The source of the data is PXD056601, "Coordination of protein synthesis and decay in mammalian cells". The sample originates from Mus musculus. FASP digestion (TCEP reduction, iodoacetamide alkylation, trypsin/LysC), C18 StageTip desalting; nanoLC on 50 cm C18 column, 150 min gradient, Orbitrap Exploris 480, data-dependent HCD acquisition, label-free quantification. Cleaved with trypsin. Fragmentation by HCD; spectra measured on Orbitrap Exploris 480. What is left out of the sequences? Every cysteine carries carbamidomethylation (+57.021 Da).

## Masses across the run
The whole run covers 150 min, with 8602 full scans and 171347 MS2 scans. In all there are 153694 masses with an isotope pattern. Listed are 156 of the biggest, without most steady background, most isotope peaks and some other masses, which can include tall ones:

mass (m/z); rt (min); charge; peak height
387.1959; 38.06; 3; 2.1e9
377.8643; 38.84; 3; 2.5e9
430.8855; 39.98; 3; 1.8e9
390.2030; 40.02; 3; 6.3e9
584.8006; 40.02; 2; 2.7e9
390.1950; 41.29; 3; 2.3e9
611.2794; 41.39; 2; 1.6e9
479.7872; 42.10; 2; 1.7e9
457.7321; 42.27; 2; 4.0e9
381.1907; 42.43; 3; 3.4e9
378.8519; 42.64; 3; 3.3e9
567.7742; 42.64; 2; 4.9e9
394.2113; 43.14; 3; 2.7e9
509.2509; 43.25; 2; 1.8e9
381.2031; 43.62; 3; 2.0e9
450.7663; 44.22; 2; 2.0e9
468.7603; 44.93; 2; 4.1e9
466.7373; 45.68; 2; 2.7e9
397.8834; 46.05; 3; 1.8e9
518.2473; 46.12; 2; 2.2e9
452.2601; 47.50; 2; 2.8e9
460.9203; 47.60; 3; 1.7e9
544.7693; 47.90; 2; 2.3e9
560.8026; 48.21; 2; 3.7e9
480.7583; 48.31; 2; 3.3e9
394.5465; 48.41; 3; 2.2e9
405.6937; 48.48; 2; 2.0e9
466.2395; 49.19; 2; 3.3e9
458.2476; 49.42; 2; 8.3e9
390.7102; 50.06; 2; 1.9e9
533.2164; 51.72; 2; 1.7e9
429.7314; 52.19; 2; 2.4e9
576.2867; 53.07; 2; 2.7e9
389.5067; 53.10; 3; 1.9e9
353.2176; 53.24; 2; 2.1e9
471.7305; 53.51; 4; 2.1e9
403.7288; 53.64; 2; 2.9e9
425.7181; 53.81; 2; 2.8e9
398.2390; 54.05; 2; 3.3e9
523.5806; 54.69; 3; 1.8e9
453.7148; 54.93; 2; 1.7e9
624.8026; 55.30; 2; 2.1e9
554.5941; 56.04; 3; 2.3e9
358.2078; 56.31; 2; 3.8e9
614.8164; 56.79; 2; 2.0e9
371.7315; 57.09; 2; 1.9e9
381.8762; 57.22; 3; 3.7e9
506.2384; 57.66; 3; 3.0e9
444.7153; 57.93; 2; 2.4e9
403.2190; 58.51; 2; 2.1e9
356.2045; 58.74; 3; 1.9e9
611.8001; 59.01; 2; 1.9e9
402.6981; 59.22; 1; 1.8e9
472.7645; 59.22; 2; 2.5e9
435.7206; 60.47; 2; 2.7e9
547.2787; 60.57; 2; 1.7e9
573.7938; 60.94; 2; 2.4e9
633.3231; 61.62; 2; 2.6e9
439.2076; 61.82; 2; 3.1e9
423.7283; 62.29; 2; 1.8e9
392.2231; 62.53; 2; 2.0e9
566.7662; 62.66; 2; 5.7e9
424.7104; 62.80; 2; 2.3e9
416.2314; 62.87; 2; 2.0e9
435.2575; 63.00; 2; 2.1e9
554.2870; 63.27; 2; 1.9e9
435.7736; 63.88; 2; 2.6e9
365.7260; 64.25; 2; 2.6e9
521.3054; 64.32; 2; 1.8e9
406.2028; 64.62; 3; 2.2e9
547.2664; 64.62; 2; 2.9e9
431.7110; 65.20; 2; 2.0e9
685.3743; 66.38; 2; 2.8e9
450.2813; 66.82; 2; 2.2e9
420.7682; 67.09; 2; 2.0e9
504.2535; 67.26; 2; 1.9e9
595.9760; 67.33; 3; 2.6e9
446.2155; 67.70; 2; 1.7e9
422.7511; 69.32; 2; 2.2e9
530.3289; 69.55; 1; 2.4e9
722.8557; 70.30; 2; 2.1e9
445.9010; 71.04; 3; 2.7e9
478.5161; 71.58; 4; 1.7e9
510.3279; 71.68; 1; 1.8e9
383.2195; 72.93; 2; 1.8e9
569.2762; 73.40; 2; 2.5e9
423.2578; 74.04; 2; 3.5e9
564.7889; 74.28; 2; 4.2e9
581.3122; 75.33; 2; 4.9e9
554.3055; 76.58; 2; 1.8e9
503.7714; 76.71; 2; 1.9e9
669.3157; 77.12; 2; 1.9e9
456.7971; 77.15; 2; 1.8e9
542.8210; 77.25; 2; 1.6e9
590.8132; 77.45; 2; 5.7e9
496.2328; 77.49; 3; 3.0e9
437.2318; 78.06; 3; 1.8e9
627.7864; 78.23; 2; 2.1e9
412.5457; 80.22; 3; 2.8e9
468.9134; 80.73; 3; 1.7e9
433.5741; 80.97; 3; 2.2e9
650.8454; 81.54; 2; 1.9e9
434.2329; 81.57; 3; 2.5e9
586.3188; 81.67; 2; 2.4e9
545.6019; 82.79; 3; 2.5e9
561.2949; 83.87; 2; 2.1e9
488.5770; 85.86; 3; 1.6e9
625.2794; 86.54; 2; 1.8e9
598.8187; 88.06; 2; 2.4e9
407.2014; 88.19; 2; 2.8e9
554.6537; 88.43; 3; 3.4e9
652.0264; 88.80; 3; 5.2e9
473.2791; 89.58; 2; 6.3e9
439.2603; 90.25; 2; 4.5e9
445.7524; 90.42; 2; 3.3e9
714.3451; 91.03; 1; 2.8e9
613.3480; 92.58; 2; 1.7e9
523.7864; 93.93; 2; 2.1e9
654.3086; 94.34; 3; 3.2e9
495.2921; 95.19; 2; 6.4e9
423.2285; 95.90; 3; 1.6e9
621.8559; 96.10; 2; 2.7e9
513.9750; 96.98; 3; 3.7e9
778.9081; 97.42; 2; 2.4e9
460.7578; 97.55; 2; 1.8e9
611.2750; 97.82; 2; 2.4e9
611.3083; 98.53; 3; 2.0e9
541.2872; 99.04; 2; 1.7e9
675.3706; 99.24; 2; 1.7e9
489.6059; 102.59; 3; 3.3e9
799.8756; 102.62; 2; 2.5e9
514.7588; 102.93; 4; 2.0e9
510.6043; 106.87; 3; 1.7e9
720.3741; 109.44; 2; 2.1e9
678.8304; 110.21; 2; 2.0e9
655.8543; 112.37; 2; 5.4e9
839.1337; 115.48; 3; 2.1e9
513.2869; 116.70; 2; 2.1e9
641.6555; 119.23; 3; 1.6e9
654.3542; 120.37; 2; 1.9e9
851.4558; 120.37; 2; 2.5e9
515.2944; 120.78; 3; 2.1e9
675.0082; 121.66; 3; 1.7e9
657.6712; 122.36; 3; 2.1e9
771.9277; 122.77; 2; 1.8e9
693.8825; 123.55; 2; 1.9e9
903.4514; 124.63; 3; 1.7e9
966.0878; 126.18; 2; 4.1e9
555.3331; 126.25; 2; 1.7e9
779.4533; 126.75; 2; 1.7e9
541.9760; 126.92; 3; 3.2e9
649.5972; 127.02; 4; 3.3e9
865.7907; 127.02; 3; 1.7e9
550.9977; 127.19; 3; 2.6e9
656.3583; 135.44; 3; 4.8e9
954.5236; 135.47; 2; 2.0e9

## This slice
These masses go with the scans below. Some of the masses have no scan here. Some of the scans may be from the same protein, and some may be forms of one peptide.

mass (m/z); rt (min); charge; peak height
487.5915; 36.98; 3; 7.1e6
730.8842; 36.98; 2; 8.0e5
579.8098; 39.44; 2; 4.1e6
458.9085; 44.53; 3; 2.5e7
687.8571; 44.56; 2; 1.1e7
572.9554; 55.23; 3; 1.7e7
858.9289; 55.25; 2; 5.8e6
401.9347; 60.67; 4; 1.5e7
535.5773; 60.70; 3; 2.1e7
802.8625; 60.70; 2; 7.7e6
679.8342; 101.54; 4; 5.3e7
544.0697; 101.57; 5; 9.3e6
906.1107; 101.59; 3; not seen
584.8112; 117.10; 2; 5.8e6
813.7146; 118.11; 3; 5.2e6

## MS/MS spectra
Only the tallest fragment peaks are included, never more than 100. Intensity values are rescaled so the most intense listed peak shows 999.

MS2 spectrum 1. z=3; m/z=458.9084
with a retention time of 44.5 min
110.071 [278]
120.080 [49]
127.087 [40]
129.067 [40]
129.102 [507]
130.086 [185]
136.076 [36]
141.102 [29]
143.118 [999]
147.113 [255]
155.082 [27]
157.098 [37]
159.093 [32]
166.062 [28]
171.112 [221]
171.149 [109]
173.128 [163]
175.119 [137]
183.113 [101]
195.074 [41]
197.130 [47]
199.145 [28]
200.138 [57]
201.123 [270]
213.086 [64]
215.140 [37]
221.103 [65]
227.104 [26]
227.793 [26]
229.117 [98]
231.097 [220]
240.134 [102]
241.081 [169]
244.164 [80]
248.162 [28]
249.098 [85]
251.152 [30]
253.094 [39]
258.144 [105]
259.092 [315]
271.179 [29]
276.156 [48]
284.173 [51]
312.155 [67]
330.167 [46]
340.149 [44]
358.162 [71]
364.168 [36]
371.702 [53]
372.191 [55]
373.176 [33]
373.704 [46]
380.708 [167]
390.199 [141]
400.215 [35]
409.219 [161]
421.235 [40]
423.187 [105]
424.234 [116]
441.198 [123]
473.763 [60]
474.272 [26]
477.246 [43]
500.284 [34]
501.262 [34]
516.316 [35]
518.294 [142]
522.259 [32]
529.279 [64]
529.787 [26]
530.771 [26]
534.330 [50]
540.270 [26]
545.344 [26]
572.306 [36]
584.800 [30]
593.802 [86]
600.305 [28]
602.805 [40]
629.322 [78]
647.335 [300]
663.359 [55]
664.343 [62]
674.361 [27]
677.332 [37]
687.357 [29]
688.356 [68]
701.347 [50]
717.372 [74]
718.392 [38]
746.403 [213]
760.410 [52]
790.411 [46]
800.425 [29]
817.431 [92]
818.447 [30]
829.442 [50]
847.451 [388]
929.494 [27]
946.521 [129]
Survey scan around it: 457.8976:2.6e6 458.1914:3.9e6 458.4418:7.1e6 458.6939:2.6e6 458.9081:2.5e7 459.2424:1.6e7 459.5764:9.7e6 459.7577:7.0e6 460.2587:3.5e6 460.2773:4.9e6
Annotation: y1+ +K 147.113, y2+ +E 276.156, y3+ +N 390.199, y4+ +K 518.294, y5+ +E 647.335, y6+ +V 746.403, y6++ 373.704, y7+ +T 847.451, y7++ 424.234, y8+ +V 946.521, y8++ 473.763, y10++ +EE 602.805, b2+ +AV 171.112, y1-H2O+ 129.102, y1-NH3+ 130.086, y2-H2O+ 258.144, y3-H2O+ 372.191, y3-NH3+ 373.176, y4-H2O+ 500.284, y4-NH3+ 501.262, y7-H2O+ 829.442, y8-NH3+ 929.494, y9-H2O++ 529.279, y10-H2O++ 593.802, a2+ 143.118, int VT-CO 173.128, int VT-H2O 183.113, int VT 201.123, int VE 229.117, int EE-CO 231.097, int EE-H2O 241.081, int EE 259.092, int EVT-H2O 312.155, int EVT 330.167, int VEE-H2O 340.149, int VEE 358.162
Suggested sequence: AVEEVTVEKNEK [99%]

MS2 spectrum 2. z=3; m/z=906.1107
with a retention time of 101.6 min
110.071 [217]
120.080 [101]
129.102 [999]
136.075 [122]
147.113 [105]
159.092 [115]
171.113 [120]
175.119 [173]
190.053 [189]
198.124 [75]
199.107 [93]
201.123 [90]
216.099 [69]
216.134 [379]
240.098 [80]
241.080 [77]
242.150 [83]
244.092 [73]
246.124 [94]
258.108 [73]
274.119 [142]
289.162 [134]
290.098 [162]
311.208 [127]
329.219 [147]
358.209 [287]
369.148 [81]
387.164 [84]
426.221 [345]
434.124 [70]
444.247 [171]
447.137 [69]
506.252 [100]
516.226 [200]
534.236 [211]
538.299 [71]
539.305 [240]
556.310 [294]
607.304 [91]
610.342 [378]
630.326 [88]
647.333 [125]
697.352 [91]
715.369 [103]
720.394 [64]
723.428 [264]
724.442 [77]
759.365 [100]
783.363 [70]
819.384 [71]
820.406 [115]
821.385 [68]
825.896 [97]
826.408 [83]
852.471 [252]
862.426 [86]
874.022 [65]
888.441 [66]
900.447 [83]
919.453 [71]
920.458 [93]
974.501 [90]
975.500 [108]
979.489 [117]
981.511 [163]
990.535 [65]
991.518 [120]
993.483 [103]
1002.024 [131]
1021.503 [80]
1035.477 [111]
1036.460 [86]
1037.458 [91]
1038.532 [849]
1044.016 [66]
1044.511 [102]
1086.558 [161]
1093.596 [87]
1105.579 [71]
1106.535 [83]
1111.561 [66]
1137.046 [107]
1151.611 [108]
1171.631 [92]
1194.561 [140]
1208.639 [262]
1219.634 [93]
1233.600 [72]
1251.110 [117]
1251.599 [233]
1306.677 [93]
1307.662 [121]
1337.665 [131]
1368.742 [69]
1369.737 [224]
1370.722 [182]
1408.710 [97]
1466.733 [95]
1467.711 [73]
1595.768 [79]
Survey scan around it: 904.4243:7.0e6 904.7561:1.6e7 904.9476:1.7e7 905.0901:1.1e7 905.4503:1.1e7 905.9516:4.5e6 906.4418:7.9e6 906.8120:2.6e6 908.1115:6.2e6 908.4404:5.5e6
Annotation: y1+ +R 175.119, y2+ +N 289.162, y3+ +H 426.221, y4+ +I 539.305, y5+ +A 610.342, y6+ +L 723.428, y7+ +E 852.471, y8+ +E 981.511, y9+ +G 1038.532, y10+ +I 1151.611, y11+ +G 1208.639, y13+ +EE 1466.733, y14+ +E 1595.768, y15++ +K 862.426, y17++ +SF 979.489, y18++ +E 1044.016, y19++ +W 1137.046, y20++ +D 1194.561, y21++ +L 1251.110, b2+ +SK 216.134, b3+ +L 329.219, b4+ +D 444.247, b5+ +W 630.326, b6+ +E 759.365, b13++ 783.363, y9-NH3+ 1021.503, b2-H2O+ 198.124, b2-NH3+ 199.107, b3-H2O+ 311.208, p-NH3+++ 900.447, int GI 171.113, immonium H 110.071, immonium F 120.080, immonium W 159.092, y18++ 13C 1044.511
Suggested sequence: SKLDWESFKEEEGIGEELAIHNR [99%]

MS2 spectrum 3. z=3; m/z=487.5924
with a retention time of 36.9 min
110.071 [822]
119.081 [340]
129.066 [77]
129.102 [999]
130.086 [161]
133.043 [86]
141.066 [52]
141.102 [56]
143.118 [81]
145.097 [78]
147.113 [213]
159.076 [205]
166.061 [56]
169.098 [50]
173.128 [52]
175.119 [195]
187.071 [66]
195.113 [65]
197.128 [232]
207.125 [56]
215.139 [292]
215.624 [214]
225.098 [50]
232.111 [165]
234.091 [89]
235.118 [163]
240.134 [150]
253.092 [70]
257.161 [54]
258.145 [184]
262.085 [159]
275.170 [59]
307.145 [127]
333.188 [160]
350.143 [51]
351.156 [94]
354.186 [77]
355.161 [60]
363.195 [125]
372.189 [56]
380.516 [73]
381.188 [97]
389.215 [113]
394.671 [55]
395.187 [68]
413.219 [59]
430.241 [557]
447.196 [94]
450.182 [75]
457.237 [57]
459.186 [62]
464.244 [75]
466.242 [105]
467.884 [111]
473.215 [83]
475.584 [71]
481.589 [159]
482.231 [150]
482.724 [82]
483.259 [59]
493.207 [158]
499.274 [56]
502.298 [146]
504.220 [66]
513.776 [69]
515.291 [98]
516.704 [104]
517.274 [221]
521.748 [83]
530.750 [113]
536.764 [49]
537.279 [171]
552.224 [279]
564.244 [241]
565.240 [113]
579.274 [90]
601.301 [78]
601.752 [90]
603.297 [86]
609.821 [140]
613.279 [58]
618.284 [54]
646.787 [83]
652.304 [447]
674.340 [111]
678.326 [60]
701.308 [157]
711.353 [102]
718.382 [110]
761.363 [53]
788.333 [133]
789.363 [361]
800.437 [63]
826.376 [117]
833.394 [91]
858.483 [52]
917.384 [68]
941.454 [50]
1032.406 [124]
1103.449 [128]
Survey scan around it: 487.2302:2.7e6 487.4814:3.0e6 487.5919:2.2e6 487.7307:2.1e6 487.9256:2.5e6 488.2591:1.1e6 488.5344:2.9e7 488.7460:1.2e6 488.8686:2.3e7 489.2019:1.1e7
Annotation: y1+ +K 147.113, y2+ +Q 275.170, y3+ +N 389.215, y3++ 195.113, y4+ +L 502.298, y6+ +SE 718.382, y7+ +D 833.394, y10++ +KEK 609.821, y1-H2O+ 129.102, y1-NH3+ 130.086, y2-H2O+ 257.161, y2-NH3+ 258.145, y3-NH3+ 372.189, y9-H2O++ 536.764, y10-NH3++ 601.301, b6-H2O++ 363.195, b8-H2O+ 941.454, a2+ 215.139, p-H2O+++ 481.589
Suggested sequence: EIKEKDSELNQK [99%]
Probably co-isolated: DAPRPDHPPHDGHSPASR, 4+, precursor 487.23. Ions: y1+ 175.119, b2+ 187.071, y3+ 333.188, y4+ 430.241, y5+ 517.274, b5+ 537.279, b6+ 652.304, y7+ 711.353, b7+ 789.363, y8+ 826.376

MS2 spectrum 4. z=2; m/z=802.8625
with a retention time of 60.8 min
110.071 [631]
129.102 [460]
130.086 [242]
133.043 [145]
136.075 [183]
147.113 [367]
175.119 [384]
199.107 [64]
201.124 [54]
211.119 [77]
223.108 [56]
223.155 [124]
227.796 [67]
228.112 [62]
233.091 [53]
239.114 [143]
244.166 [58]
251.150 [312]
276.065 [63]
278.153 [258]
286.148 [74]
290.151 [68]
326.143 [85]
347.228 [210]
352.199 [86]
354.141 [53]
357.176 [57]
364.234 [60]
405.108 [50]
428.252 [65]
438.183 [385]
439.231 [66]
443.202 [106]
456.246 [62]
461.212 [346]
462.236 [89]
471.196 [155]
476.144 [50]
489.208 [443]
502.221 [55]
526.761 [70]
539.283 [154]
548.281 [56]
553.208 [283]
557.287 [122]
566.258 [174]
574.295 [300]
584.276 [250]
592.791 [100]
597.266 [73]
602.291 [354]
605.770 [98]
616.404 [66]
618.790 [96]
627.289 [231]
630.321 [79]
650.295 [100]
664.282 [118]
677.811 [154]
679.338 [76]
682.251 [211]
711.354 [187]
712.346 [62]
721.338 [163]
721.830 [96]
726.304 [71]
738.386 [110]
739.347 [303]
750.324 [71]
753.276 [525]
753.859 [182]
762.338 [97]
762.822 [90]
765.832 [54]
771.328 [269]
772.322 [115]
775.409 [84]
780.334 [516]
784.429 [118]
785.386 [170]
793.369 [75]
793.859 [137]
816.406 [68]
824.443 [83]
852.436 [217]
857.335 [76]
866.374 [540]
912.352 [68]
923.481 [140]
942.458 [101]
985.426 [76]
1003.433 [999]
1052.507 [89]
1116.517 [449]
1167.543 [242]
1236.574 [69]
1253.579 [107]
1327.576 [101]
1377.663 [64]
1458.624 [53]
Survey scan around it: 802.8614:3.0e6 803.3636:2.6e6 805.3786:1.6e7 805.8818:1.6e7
Annotation: y1+ +K 147.113, y2+ +M 278.153, y3+ +C 438.183, y4+ +D 553.208, y5+ +E 682.251, y6+ +A 753.276, y7+ +L 866.374, y8+ +H 1003.433, y8++ 502.221, y9+ +L 1116.517, y10+ +H 1253.579, y10++ 627.289, y11++ +T 677.811, y12++ +S 721.338, b4+ 489.208, b5+ +L 602.291, b6+ +H 739.347, b7+ +L 852.436, b8+ +A 923.481, b8++ 462.236, b9+ +E 1052.507, b9++ 526.761, b10+ +D 1167.543, b10++ 584.276, b11+ +C 1327.576, b11++ 664.282, b12+ +M 1458.624, y1-H2O+ 129.102, y1-NH3+ 130.086, y8-H2O+ 985.426, y10-NH3++ 618.790, b2-H2O+ 233.091, b4-H2O+ 471.196, a2+ 223.108, a4+ 461.212, a5+ 574.295, a6+ 711.354, a7+ 824.443, p-H2O++ 793.859, int TH-CO 211.119, int HL-CO 223.155, int TH 239.114, int HL 251.150, int DC 276.065, int STH 326.143, int THL 352.199, int LHL 364.234, int EDC 405.108, int STHL 439.231, int AEDC 476.144, immonium H 110.071, immonium C(cam) 133.043, immonium Y 136.075
Suggested sequence: YSTHLHLAEDCMK [99%]

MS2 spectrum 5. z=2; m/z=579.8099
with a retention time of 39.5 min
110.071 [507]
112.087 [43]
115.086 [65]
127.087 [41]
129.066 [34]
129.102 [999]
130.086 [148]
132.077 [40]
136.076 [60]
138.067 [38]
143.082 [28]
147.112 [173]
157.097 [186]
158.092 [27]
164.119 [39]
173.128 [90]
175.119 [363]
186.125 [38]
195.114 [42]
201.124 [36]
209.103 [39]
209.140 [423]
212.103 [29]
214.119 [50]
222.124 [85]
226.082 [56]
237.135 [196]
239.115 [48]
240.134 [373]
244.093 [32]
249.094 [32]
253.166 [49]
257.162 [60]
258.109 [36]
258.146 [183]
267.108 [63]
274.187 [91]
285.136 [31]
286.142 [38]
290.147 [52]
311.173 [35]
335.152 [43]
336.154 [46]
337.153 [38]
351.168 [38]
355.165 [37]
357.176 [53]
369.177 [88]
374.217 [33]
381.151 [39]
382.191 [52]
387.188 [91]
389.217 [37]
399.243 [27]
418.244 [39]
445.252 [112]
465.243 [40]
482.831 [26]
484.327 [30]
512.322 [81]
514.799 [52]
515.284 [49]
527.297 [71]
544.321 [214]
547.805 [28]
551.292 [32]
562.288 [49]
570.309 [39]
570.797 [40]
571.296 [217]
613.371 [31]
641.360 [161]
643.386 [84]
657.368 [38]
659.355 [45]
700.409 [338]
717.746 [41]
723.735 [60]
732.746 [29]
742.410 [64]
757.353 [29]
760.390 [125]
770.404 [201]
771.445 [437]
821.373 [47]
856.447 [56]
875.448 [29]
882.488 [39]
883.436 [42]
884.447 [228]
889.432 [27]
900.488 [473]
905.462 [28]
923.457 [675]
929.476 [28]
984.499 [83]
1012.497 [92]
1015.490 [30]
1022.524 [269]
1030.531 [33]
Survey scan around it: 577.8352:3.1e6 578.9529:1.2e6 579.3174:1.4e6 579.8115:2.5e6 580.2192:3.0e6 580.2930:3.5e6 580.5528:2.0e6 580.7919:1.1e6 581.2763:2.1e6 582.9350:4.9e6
Annotation: y1+ +K 147.112, y3+ +NQ 389.217, y6+ +IEE 760.390, y7+ +E 889.432, b3+ +LRE 399.243, b4+ +I 512.322, b5+ +E 641.360, b6+ +E 770.404, b7+ +N 884.447, b8+ +Q 1012.497, y1-H2O+ 129.102, y1-NH3+ 130.086, y2-H2O+ 257.162, y2-NH3+ 258.146, b2-NH3+ 253.166, a4+ 484.327, a5+ 613.371, a6+ 742.410, p-H2O++ 570.797, p-NH3++ 571.296, immonium R-NH3 112.087
Suggested sequence: LREIEENQK [99%]

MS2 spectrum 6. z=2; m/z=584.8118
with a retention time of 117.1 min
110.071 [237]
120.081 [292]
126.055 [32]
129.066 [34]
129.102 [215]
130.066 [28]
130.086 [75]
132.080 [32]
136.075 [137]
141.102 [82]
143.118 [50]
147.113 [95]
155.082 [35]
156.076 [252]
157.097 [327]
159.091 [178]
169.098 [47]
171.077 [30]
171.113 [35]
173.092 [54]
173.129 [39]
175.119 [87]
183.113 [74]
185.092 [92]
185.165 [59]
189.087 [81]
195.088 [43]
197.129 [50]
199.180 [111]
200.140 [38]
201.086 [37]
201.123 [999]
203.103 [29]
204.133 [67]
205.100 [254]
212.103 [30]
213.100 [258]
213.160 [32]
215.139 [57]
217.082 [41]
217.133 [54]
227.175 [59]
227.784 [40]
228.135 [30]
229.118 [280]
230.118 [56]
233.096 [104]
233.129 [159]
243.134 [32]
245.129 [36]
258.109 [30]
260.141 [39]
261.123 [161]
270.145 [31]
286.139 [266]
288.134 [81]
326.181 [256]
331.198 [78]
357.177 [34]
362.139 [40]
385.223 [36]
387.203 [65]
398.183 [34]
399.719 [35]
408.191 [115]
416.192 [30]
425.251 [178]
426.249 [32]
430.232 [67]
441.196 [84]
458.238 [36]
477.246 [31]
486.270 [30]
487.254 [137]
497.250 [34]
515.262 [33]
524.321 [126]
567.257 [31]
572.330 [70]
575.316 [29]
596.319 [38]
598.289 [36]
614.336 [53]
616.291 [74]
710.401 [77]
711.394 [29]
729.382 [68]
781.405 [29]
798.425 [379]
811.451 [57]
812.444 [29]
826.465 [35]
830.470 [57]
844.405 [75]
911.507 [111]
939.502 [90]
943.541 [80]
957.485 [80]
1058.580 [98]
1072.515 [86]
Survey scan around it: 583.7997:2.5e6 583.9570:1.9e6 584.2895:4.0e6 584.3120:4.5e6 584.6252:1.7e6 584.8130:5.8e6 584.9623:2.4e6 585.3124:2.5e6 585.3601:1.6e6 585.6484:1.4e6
Annotation: y1+ +R 175.119, b2+ +GV 157.097, b3+ +M 288.134, b5+ +GL 458.238, b7+ +VG 614.336, b8+ +P 711.394, y3-NH3+ 326.181, b7-H2O+ 596.319, a2+ 129.102, a3+ 260.141
Suggested sequence: GVMGLVGPDAPR [60%]; or TLPQLPNEEK [10%]
More than one peptide fits the precursor and some of the fragments.
Probably co-isolated: TMEAPYFLPEHIFR, 3+, precursor 584.29. Ions: b2+ 233.096, b3+ 362.139, y4+ 572.330, y6+ 798.425, y7+ 911.507, y8+ 1058.580

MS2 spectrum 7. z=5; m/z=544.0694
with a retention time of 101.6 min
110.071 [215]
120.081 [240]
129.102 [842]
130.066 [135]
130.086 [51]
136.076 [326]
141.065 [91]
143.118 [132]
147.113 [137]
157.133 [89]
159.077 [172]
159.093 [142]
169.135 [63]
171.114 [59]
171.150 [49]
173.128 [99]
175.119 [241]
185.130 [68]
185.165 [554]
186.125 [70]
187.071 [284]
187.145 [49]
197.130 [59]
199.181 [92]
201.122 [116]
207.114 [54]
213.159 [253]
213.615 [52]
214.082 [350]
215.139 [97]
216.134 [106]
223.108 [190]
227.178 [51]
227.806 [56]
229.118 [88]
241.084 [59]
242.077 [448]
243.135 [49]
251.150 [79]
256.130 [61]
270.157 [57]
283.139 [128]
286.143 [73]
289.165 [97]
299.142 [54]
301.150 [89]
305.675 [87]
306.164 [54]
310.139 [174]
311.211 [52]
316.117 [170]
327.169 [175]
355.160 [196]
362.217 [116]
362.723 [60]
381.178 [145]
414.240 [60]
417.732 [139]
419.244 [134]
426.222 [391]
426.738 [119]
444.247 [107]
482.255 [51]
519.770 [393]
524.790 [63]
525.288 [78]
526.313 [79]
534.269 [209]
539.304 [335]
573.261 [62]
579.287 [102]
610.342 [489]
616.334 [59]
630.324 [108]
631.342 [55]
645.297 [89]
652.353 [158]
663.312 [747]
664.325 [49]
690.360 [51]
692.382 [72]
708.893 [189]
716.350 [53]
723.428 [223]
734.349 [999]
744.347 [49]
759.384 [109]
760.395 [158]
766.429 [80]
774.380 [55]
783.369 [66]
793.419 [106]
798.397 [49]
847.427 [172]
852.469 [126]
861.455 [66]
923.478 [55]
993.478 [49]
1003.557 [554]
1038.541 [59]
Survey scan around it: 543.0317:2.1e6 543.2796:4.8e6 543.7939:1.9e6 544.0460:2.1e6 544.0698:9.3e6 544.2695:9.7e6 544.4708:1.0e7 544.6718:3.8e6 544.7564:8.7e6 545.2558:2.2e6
The same neutral mass as scan 2, at another charge and at about the same time. Recurring here: that scan's y1+, y2+, y3+, y4+, y5+, y6+, y7+ and y9+.
Annotation: y1+ +R 175.119, y2+ +N 289.165, y3+ +H 426.222, y3++ 213.615, y4+ +I 539.304, y4++ 270.157, y5+ +A 610.342, y5++ 305.675, y6+ +L 723.428, y6++ 362.217, y7+ +E 852.469, y7++ 426.738, y9+ +GE 1038.541, y9++ 519.770, y14++ 798.397, b2+ +SK 216.134, b4+ +LD 444.247, b5+ +W 630.324, b8+ +ESF 993.478, b13++ 783.369, b15+++ +IG 579.287, y7-H2O++ 417.732, y8-H2O++ 482.255, b3-H2O+ 311.211, int EEG 316.117, immonium H 110.071, immonium F 120.081, immonium W 159.093
Suggested sequence: SKLDWESFKEEEGIGEELAIHNR [99%]

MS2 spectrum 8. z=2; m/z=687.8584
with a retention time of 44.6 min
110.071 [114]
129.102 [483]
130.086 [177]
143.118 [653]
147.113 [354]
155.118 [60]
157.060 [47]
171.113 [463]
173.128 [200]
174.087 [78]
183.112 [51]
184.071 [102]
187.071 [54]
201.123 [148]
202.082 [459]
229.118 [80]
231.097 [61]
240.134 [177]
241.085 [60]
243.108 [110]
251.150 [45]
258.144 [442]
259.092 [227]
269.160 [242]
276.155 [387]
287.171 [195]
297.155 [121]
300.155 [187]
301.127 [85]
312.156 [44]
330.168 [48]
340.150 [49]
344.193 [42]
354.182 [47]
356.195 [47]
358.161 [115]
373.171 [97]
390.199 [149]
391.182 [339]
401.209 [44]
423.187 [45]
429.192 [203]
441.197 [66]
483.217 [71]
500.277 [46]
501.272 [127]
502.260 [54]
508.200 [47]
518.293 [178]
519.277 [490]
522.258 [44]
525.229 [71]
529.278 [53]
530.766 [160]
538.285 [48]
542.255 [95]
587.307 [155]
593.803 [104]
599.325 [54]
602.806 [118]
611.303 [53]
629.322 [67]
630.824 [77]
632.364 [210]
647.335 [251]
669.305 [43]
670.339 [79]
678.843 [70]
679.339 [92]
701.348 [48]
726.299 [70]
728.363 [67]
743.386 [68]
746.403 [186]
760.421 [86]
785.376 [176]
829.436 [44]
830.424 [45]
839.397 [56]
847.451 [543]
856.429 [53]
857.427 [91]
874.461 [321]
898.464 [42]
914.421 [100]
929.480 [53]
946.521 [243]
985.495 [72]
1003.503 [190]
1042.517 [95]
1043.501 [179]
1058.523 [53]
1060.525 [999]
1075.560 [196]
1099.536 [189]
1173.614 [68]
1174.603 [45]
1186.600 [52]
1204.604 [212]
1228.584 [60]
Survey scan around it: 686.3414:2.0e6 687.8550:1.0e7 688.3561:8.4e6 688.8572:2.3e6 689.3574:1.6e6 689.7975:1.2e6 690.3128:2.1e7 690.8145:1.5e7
Same neutral mass as scan 1, at another charge and at about the same time. Shared peaks include scan 1's y2+, y3+, y4+, y5+, y6+, y7+, y8+ and y10++.
Annotation: y1+ +K 147.113, y2+ +E 276.155, y3+ +N 390.199, y4+ +K 518.293, y5+ +E 647.335, y6+ +V 746.403, y7+ +T 847.451, y8+ +V 946.521, y9+ +E 1075.560, y9++ 538.285, y10+ +E 1204.604, y10++ 602.806, b2+ +AV 171.113, b3+ +E 300.155, b8+ 857.427, y1-H2O+ 129.102, y1-NH3+ 130.086, y2-H2O+ 258.144, y3-NH3+ 373.171, y4-H2O+ 500.277, y7-H2O+ 829.436, y7-NH3+ 830.424, y9-H2O++ 529.278, y10-H2O+ 1186.600, y10-H2O++ 593.803, b6-H2O+ 611.303, a2+ 143.118, p-NH3++ 679.339, int VT-CO 173.128, int VT-H2O 183.112, int VT 201.123, int VE 229.118, int EE-CO 231.097, int EE 259.092, int EVT-H2O 312.156, int EVT 330.168, int VEE-H2O 340.150, int VEE 358.161
Suggested sequence: AVEEVTVEKNEK [99%]
Probably co-isolated: GGSLGENQIKDEK, 2+, precursor 687.84. Ions: b3+ 202.082, y3+ 391.182, y4+ 519.277, y5+ 632.364, y6+ 760.421, y7+ 874.461, y8+ 1003.503, y9+ 1060.525, b11+ 1099.536, y10+ 1173.614, b12+ 1228.584

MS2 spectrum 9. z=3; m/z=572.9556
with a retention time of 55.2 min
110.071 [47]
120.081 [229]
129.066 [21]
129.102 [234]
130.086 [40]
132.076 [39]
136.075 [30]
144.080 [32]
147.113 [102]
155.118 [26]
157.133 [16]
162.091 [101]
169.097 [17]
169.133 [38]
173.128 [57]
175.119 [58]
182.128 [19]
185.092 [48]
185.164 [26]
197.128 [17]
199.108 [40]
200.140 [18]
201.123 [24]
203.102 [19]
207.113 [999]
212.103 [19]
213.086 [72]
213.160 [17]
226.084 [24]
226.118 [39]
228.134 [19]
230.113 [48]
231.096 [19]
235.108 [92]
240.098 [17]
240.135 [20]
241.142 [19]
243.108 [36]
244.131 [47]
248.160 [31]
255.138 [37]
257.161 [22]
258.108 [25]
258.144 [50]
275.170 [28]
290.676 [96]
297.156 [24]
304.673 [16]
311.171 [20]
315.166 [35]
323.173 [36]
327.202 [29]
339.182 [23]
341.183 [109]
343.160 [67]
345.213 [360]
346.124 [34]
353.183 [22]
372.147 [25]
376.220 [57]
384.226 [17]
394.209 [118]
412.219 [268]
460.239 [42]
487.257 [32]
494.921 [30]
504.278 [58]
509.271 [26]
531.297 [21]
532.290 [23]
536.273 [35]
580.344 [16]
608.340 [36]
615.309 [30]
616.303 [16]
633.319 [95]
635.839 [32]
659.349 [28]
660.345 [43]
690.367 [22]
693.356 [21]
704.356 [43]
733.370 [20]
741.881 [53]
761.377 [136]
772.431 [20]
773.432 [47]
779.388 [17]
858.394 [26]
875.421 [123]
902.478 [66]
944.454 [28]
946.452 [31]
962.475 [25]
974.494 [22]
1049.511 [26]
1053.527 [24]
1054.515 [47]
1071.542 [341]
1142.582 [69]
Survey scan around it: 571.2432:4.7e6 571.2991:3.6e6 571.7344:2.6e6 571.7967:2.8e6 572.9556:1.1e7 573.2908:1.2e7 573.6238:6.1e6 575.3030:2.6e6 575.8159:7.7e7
Annotation: y1+ +K 147.113, y2+ +Q 275.170, y3+ +T 376.220, y4+ +Q 504.278, y5+ +E 633.319, y6+ +A 704.356, y7+ +G 761.377, y8+ +N 875.421, y9+ +V 974.494, y10+ +P 1071.542, y10++ 536.273, y11+ +A 1142.582, y12++ +K 635.839, y13++ +D 693.356, y14++ +P 741.881, y14+++ 494.921, b2+ +SF 235.108, y1-H2O+ 129.102, y1-NH3+ 130.086, y2-H2O+ 257.161, y2-NH3+ 258.144, y4-NH3++ 244.131, y5-H2O+ 615.309, y8-NH3+ 858.394, y10-H2O+ 1053.527, y10-NH3+ 1054.515, y14-NH3++ 733.370, a2+ 207.113, int GA 129.066, int AP 169.097, int PV-CO 169.133, int PD-CO 185.092, int PV 197.128, int KA 200.140, int QT-H2O 212.103, int PD 213.086, int QT 230.113, int EQ-H2O 240.098, int NGA 243.108, int EQ 258.108, int PVN 311.171, int DKA 315.166, int PDK 341.183, int PDKA 412.219, int PDKAP 509.271, int PDKAPV 608.340, immonium F 120.081
Suggested sequence: SFPDKAPVNGAEQTQK [99%]

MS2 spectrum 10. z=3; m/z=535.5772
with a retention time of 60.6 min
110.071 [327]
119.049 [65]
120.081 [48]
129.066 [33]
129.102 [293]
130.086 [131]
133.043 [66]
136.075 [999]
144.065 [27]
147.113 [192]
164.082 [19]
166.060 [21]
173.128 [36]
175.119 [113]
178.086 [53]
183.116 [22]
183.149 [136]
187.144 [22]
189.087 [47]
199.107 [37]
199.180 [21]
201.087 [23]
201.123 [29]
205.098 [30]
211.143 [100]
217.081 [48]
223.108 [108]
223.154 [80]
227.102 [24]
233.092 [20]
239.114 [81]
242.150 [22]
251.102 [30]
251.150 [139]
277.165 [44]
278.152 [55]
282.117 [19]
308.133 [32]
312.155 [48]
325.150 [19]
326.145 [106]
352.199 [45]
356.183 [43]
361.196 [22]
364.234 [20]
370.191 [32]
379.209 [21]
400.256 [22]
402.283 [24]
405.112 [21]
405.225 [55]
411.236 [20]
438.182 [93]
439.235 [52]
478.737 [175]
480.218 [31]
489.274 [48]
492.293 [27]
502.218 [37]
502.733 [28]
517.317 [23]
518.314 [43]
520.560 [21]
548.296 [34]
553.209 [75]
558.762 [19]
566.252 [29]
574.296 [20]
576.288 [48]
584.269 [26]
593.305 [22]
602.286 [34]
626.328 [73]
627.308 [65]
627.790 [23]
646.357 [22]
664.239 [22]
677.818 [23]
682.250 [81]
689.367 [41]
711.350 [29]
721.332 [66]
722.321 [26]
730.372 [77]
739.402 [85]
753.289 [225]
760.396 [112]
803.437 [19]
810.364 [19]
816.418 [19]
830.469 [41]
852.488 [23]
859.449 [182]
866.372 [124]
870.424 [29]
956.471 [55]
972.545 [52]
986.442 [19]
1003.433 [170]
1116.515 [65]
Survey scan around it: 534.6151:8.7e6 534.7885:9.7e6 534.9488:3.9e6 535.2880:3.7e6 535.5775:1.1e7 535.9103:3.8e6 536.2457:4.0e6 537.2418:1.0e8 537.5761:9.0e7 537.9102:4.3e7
Same neutral mass as scan 4, at another charge and at about the same time. Shared peaks include scan 4's y5+, y6+, y7+, y8+, y8++, y9+, y11++ and y12++.
Annotation: y1+ +K 147.113, y2+ +M 278.152, y3+ +C 438.182, y4+ +D 553.209, y5+ +E 682.250, y6+ +A 753.289, y7+ +L 866.372, y8+ +H 1003.433, y8++ 502.218, y9+ +L 1116.515, y9++ 558.762, y11++ +TH 677.818, y12++ +S 721.332, b2+ +YS 251.102, b5+ +THL 602.286, b10++ 584.269, y1-H2O+ 129.102, y1-NH3+ 130.086, y5-H2O+ 664.239, b2-H2O+ 233.092, a2+ 223.108, a5+ 574.296, int ST 189.087, int AE 201.087, int HL-CO 223.154, int TH 239.114, int HL 251.150, int STH-H2O 308.133, int STH 326.145, int THL 352.199, int LHL 364.234, immonium H 110.071, immonium C(cam) 133.043, immonium Y 136.075
Suggested sequence: YSTHLHLAEDCMK [99%]

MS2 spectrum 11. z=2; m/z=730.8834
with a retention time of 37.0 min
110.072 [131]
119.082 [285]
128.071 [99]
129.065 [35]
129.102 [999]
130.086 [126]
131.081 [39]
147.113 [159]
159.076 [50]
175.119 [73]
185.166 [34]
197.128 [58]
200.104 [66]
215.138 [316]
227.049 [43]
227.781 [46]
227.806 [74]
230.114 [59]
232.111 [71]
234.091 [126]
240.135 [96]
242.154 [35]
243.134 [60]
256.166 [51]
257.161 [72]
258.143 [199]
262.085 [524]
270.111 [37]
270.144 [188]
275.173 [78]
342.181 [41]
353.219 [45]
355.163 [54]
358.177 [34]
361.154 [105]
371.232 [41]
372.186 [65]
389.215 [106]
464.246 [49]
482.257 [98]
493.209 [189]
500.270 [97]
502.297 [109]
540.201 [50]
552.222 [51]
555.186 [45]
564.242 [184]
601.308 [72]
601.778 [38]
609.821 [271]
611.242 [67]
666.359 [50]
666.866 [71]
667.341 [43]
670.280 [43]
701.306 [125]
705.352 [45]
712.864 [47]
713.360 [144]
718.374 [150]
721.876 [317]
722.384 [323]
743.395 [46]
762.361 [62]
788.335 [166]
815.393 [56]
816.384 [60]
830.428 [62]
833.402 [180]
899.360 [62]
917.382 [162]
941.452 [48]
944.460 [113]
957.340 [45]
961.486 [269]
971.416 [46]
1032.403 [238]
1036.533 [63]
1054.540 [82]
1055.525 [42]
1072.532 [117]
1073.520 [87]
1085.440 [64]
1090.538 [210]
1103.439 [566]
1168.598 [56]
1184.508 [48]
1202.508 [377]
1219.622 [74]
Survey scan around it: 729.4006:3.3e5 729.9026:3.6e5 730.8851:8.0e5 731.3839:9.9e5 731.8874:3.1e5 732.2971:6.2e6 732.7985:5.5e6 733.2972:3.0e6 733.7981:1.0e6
The same neutral mass as scan 3, in a different charge state and at about the same time. Shared peaks include scan 3's y1+, y2+, y3+, y4+, y6+, y7+ and y10++.
Annotation: y1+ +K 147.113, y2+ +Q 275.173, y3+ +N 389.215, y4+ +L 502.297, y6+ +SE 718.374, y7+ +D 833.402, y8+ +K 961.486, y9+ +E 1090.538, y10++ +K 609.821, y11++ +I 666.359, b2+ +EI 243.134, b3+ +K 371.232, b4+ +E 500.270, b6+ +KD 743.395, b7+ +S 830.428, y1-H2O+ 129.102, y1-NH3+ 130.086, y2-H2O+ 257.161, y2-NH3+ 258.143, y3-NH3+ 372.186, y7-H2O+ 815.393, y7-NH3+ 816.384, y8-NH3+ 944.460, y9-NH3+ 1073.520, y10-NH3++ 601.308, b3-H2O+ 353.219, b4-H2O+ 482.257, b8-H2O+ 941.452, b9-H2O+ 1054.540, b9-NH3+ 1055.525, b10-H2O+ 1168.598, a2+ 215.138, p-H2O++ 721.876, y11++ 13C 666.866, p-H2O++ 13C 722.384
Suggested sequence: EIKEKDSELNQK [99%]

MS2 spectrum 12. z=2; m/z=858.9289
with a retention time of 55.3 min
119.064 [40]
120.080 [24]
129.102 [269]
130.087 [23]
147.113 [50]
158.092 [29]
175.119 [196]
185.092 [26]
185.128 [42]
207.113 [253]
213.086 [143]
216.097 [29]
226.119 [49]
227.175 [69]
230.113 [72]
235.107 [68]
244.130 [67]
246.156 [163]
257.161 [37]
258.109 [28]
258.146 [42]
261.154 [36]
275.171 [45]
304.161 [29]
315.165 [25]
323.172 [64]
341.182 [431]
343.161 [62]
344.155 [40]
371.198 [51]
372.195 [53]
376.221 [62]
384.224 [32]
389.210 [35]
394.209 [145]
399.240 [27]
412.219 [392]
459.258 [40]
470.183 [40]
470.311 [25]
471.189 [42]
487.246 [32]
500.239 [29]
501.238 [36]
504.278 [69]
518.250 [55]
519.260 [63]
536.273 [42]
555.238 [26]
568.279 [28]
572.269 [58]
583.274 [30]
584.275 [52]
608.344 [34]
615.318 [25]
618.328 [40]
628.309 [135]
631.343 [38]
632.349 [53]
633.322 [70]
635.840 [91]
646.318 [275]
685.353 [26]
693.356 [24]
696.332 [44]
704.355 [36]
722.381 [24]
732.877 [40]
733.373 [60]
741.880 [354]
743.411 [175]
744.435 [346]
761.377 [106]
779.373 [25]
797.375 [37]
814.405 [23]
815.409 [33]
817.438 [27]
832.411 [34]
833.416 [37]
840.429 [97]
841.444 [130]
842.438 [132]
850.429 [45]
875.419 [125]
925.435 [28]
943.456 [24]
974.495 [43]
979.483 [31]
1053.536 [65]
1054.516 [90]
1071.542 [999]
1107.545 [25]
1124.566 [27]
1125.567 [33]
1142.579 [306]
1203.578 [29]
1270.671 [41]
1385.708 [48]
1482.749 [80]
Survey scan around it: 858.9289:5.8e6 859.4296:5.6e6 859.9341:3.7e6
Same neutral mass as scan 9, in a different charge state and at about the same time. The peaks in common include scan 9's y8+, y9+, y10+, y10++, y11+, y12++, y13++ and y14++.
Annotation: y1+ +K 147.113, y2+ +Q 275.171, y3+ +T 376.221, y4+ +Q 504.278, y5+ +E 633.322, y6+ +A 704.355, y7+ +G 761.377, y8+ +N 875.419, y9+ +V 974.495, y10+ +P 1071.542, y10++ 536.273, y11+ +A 1142.579, y12+ +K 1270.671, y12++ 635.840, y13+ +D 1385.708, y13++ 693.356, y14+ +P 1482.749, y14++ 741.880, y15++ +F 815.409, b2+ +SF 235.107, b6+ 646.318, b8+ +PV 842.438, y1-H2O+ 129.102, y1-NH3+ 130.087, y2-H2O+ 257.161, y2-NH3+ 258.146, y4-NH3+ 487.246, y10-H2O+ 1053.536, y10-NH3+ 1054.516, y11-H2O+ 1124.566, y14-H2O++ 732.877, y14-NH3++ 733.373, b6-H2O+ 628.309, a2+ 207.113, a3+ 304.161, a6+ 618.328, int PD-CO 185.092, int PD 213.086, int QT 230.113, int DK 244.130, int EQ 258.109, int DKA 315.165, int PDK 341.182, int PDKA 412.219, immonium F 120.080, y11-H2O+ 13C 1125.567
Suggested sequence: SFPDKAPVNGAEQTQK [99%]

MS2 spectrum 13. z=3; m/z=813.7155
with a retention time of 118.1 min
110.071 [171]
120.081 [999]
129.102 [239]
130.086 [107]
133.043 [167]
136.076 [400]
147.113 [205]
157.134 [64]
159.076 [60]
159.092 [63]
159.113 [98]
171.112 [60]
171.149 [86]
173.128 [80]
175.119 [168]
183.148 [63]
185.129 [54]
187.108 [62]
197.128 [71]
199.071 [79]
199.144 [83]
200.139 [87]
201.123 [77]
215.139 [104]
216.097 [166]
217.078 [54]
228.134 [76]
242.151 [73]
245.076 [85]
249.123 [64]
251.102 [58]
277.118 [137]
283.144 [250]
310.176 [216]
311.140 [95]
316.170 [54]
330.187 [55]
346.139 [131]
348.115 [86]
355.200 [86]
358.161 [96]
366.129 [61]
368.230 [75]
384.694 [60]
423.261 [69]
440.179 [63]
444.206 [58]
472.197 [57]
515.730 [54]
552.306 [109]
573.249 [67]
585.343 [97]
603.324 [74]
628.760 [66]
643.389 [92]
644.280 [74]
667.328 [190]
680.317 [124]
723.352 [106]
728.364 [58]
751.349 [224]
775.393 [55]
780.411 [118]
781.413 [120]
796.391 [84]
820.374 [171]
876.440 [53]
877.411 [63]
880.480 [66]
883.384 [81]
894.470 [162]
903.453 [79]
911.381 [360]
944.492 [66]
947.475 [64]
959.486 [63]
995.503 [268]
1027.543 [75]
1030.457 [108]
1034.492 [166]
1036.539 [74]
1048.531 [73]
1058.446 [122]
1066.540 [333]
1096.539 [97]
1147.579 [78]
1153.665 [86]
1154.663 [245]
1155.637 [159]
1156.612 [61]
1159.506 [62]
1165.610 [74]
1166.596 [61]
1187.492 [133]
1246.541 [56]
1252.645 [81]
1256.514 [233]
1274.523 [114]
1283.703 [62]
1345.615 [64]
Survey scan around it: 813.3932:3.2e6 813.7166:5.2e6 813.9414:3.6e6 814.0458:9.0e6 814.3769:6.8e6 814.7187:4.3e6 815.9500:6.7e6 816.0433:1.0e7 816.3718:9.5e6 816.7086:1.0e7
Annotation: y1+ +K 147.113, y2+ +Y 310.176, y3+ +I 423.261, y4+ +E 552.306, y5+ +D 667.328, y6+ +I 780.411, y8+ +TN 995.503, y9+ +A 1066.540, y10+ +V 1165.610, y11+ +S 1252.645, b5+ 680.317, b6+ +A 751.349, b7+ +C 911.381, b8+ +F 1058.446, b9+ +E 1187.492, b10+ +S 1274.523, y1-H2O+ 129.102, y1-NH3+ 130.086, y7-H2O+ 876.440, y9-H2O+ 1048.531, b10-H2O+ 1256.514, b10-H2O++ 628.760, a6+ 723.352, a7+ 883.384, a8+ 1030.457, int SV-CO 159.113, int VA 171.112, int SV 187.108, int NI-CO 200.139, int TN 216.097, int NI 228.134, int DE 245.076, int FE-CO 249.123, int FE 277.118, int IDE 358.161, int TNID 444.206, immonium F 120.081, immonium C(cam) 133.043, immonium Y 136.076, y6+ 13C 781.413
Suggested sequence: FDRFNACFESVATNIDEIYK [99%]

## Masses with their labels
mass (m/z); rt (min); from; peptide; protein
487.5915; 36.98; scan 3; EIKEKDSELNQK; Smc1a
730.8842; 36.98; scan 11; EIKEKDSELNQK; Smc1a
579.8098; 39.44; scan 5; LREIEENQK; Smc1a
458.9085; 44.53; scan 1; AVEEVTVEKNEK; Tjp1
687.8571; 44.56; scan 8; AVEEVTVEKNEK; Tjp1
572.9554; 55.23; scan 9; SFPDKAPVNGAEQTQK; Tjp1
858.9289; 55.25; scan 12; SFPDKAPVNGAEQTQK; Tjp1
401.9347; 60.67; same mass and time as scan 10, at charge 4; YSTHLHLAEDCMK; Stxbp1
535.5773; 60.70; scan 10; YSTHLHLAEDCMK; Stxbp1
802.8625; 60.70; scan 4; YSTHLHLAEDCMK; Stxbp1
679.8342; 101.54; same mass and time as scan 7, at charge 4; SKLDWESFKEEEGIGEELAIHNR; Cfdp1
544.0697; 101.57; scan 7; SKLDWESFKEEEGIGEELAIHNR; Cfdp1
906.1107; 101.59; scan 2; SKLDWESFKEEEGIGEELAIHNR; Cfdp1
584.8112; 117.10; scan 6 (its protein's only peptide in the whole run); GVMGLVGPDAPR (uncertain); Rab11fip3, if the peptide is right (rests on one peptide)
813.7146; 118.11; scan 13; FDRFNACFESVATNIDEIYK; Smc1a

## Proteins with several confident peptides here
- Scans 1, 8, 9 and 12: 2 peptides of Tight junction protein 1 (Tjp1, P39447). These scans cover residues 366-377 and 1500-1515 of its 1745 residues.
- Scans 3, 5, 11 and 13: 3 peptides of Structural maintenance of chromosomes protein 1A (Smc1a, Q9CU62). These scans cover residues 283-294, 425-433 and 1067-1086 of its 1233 residues.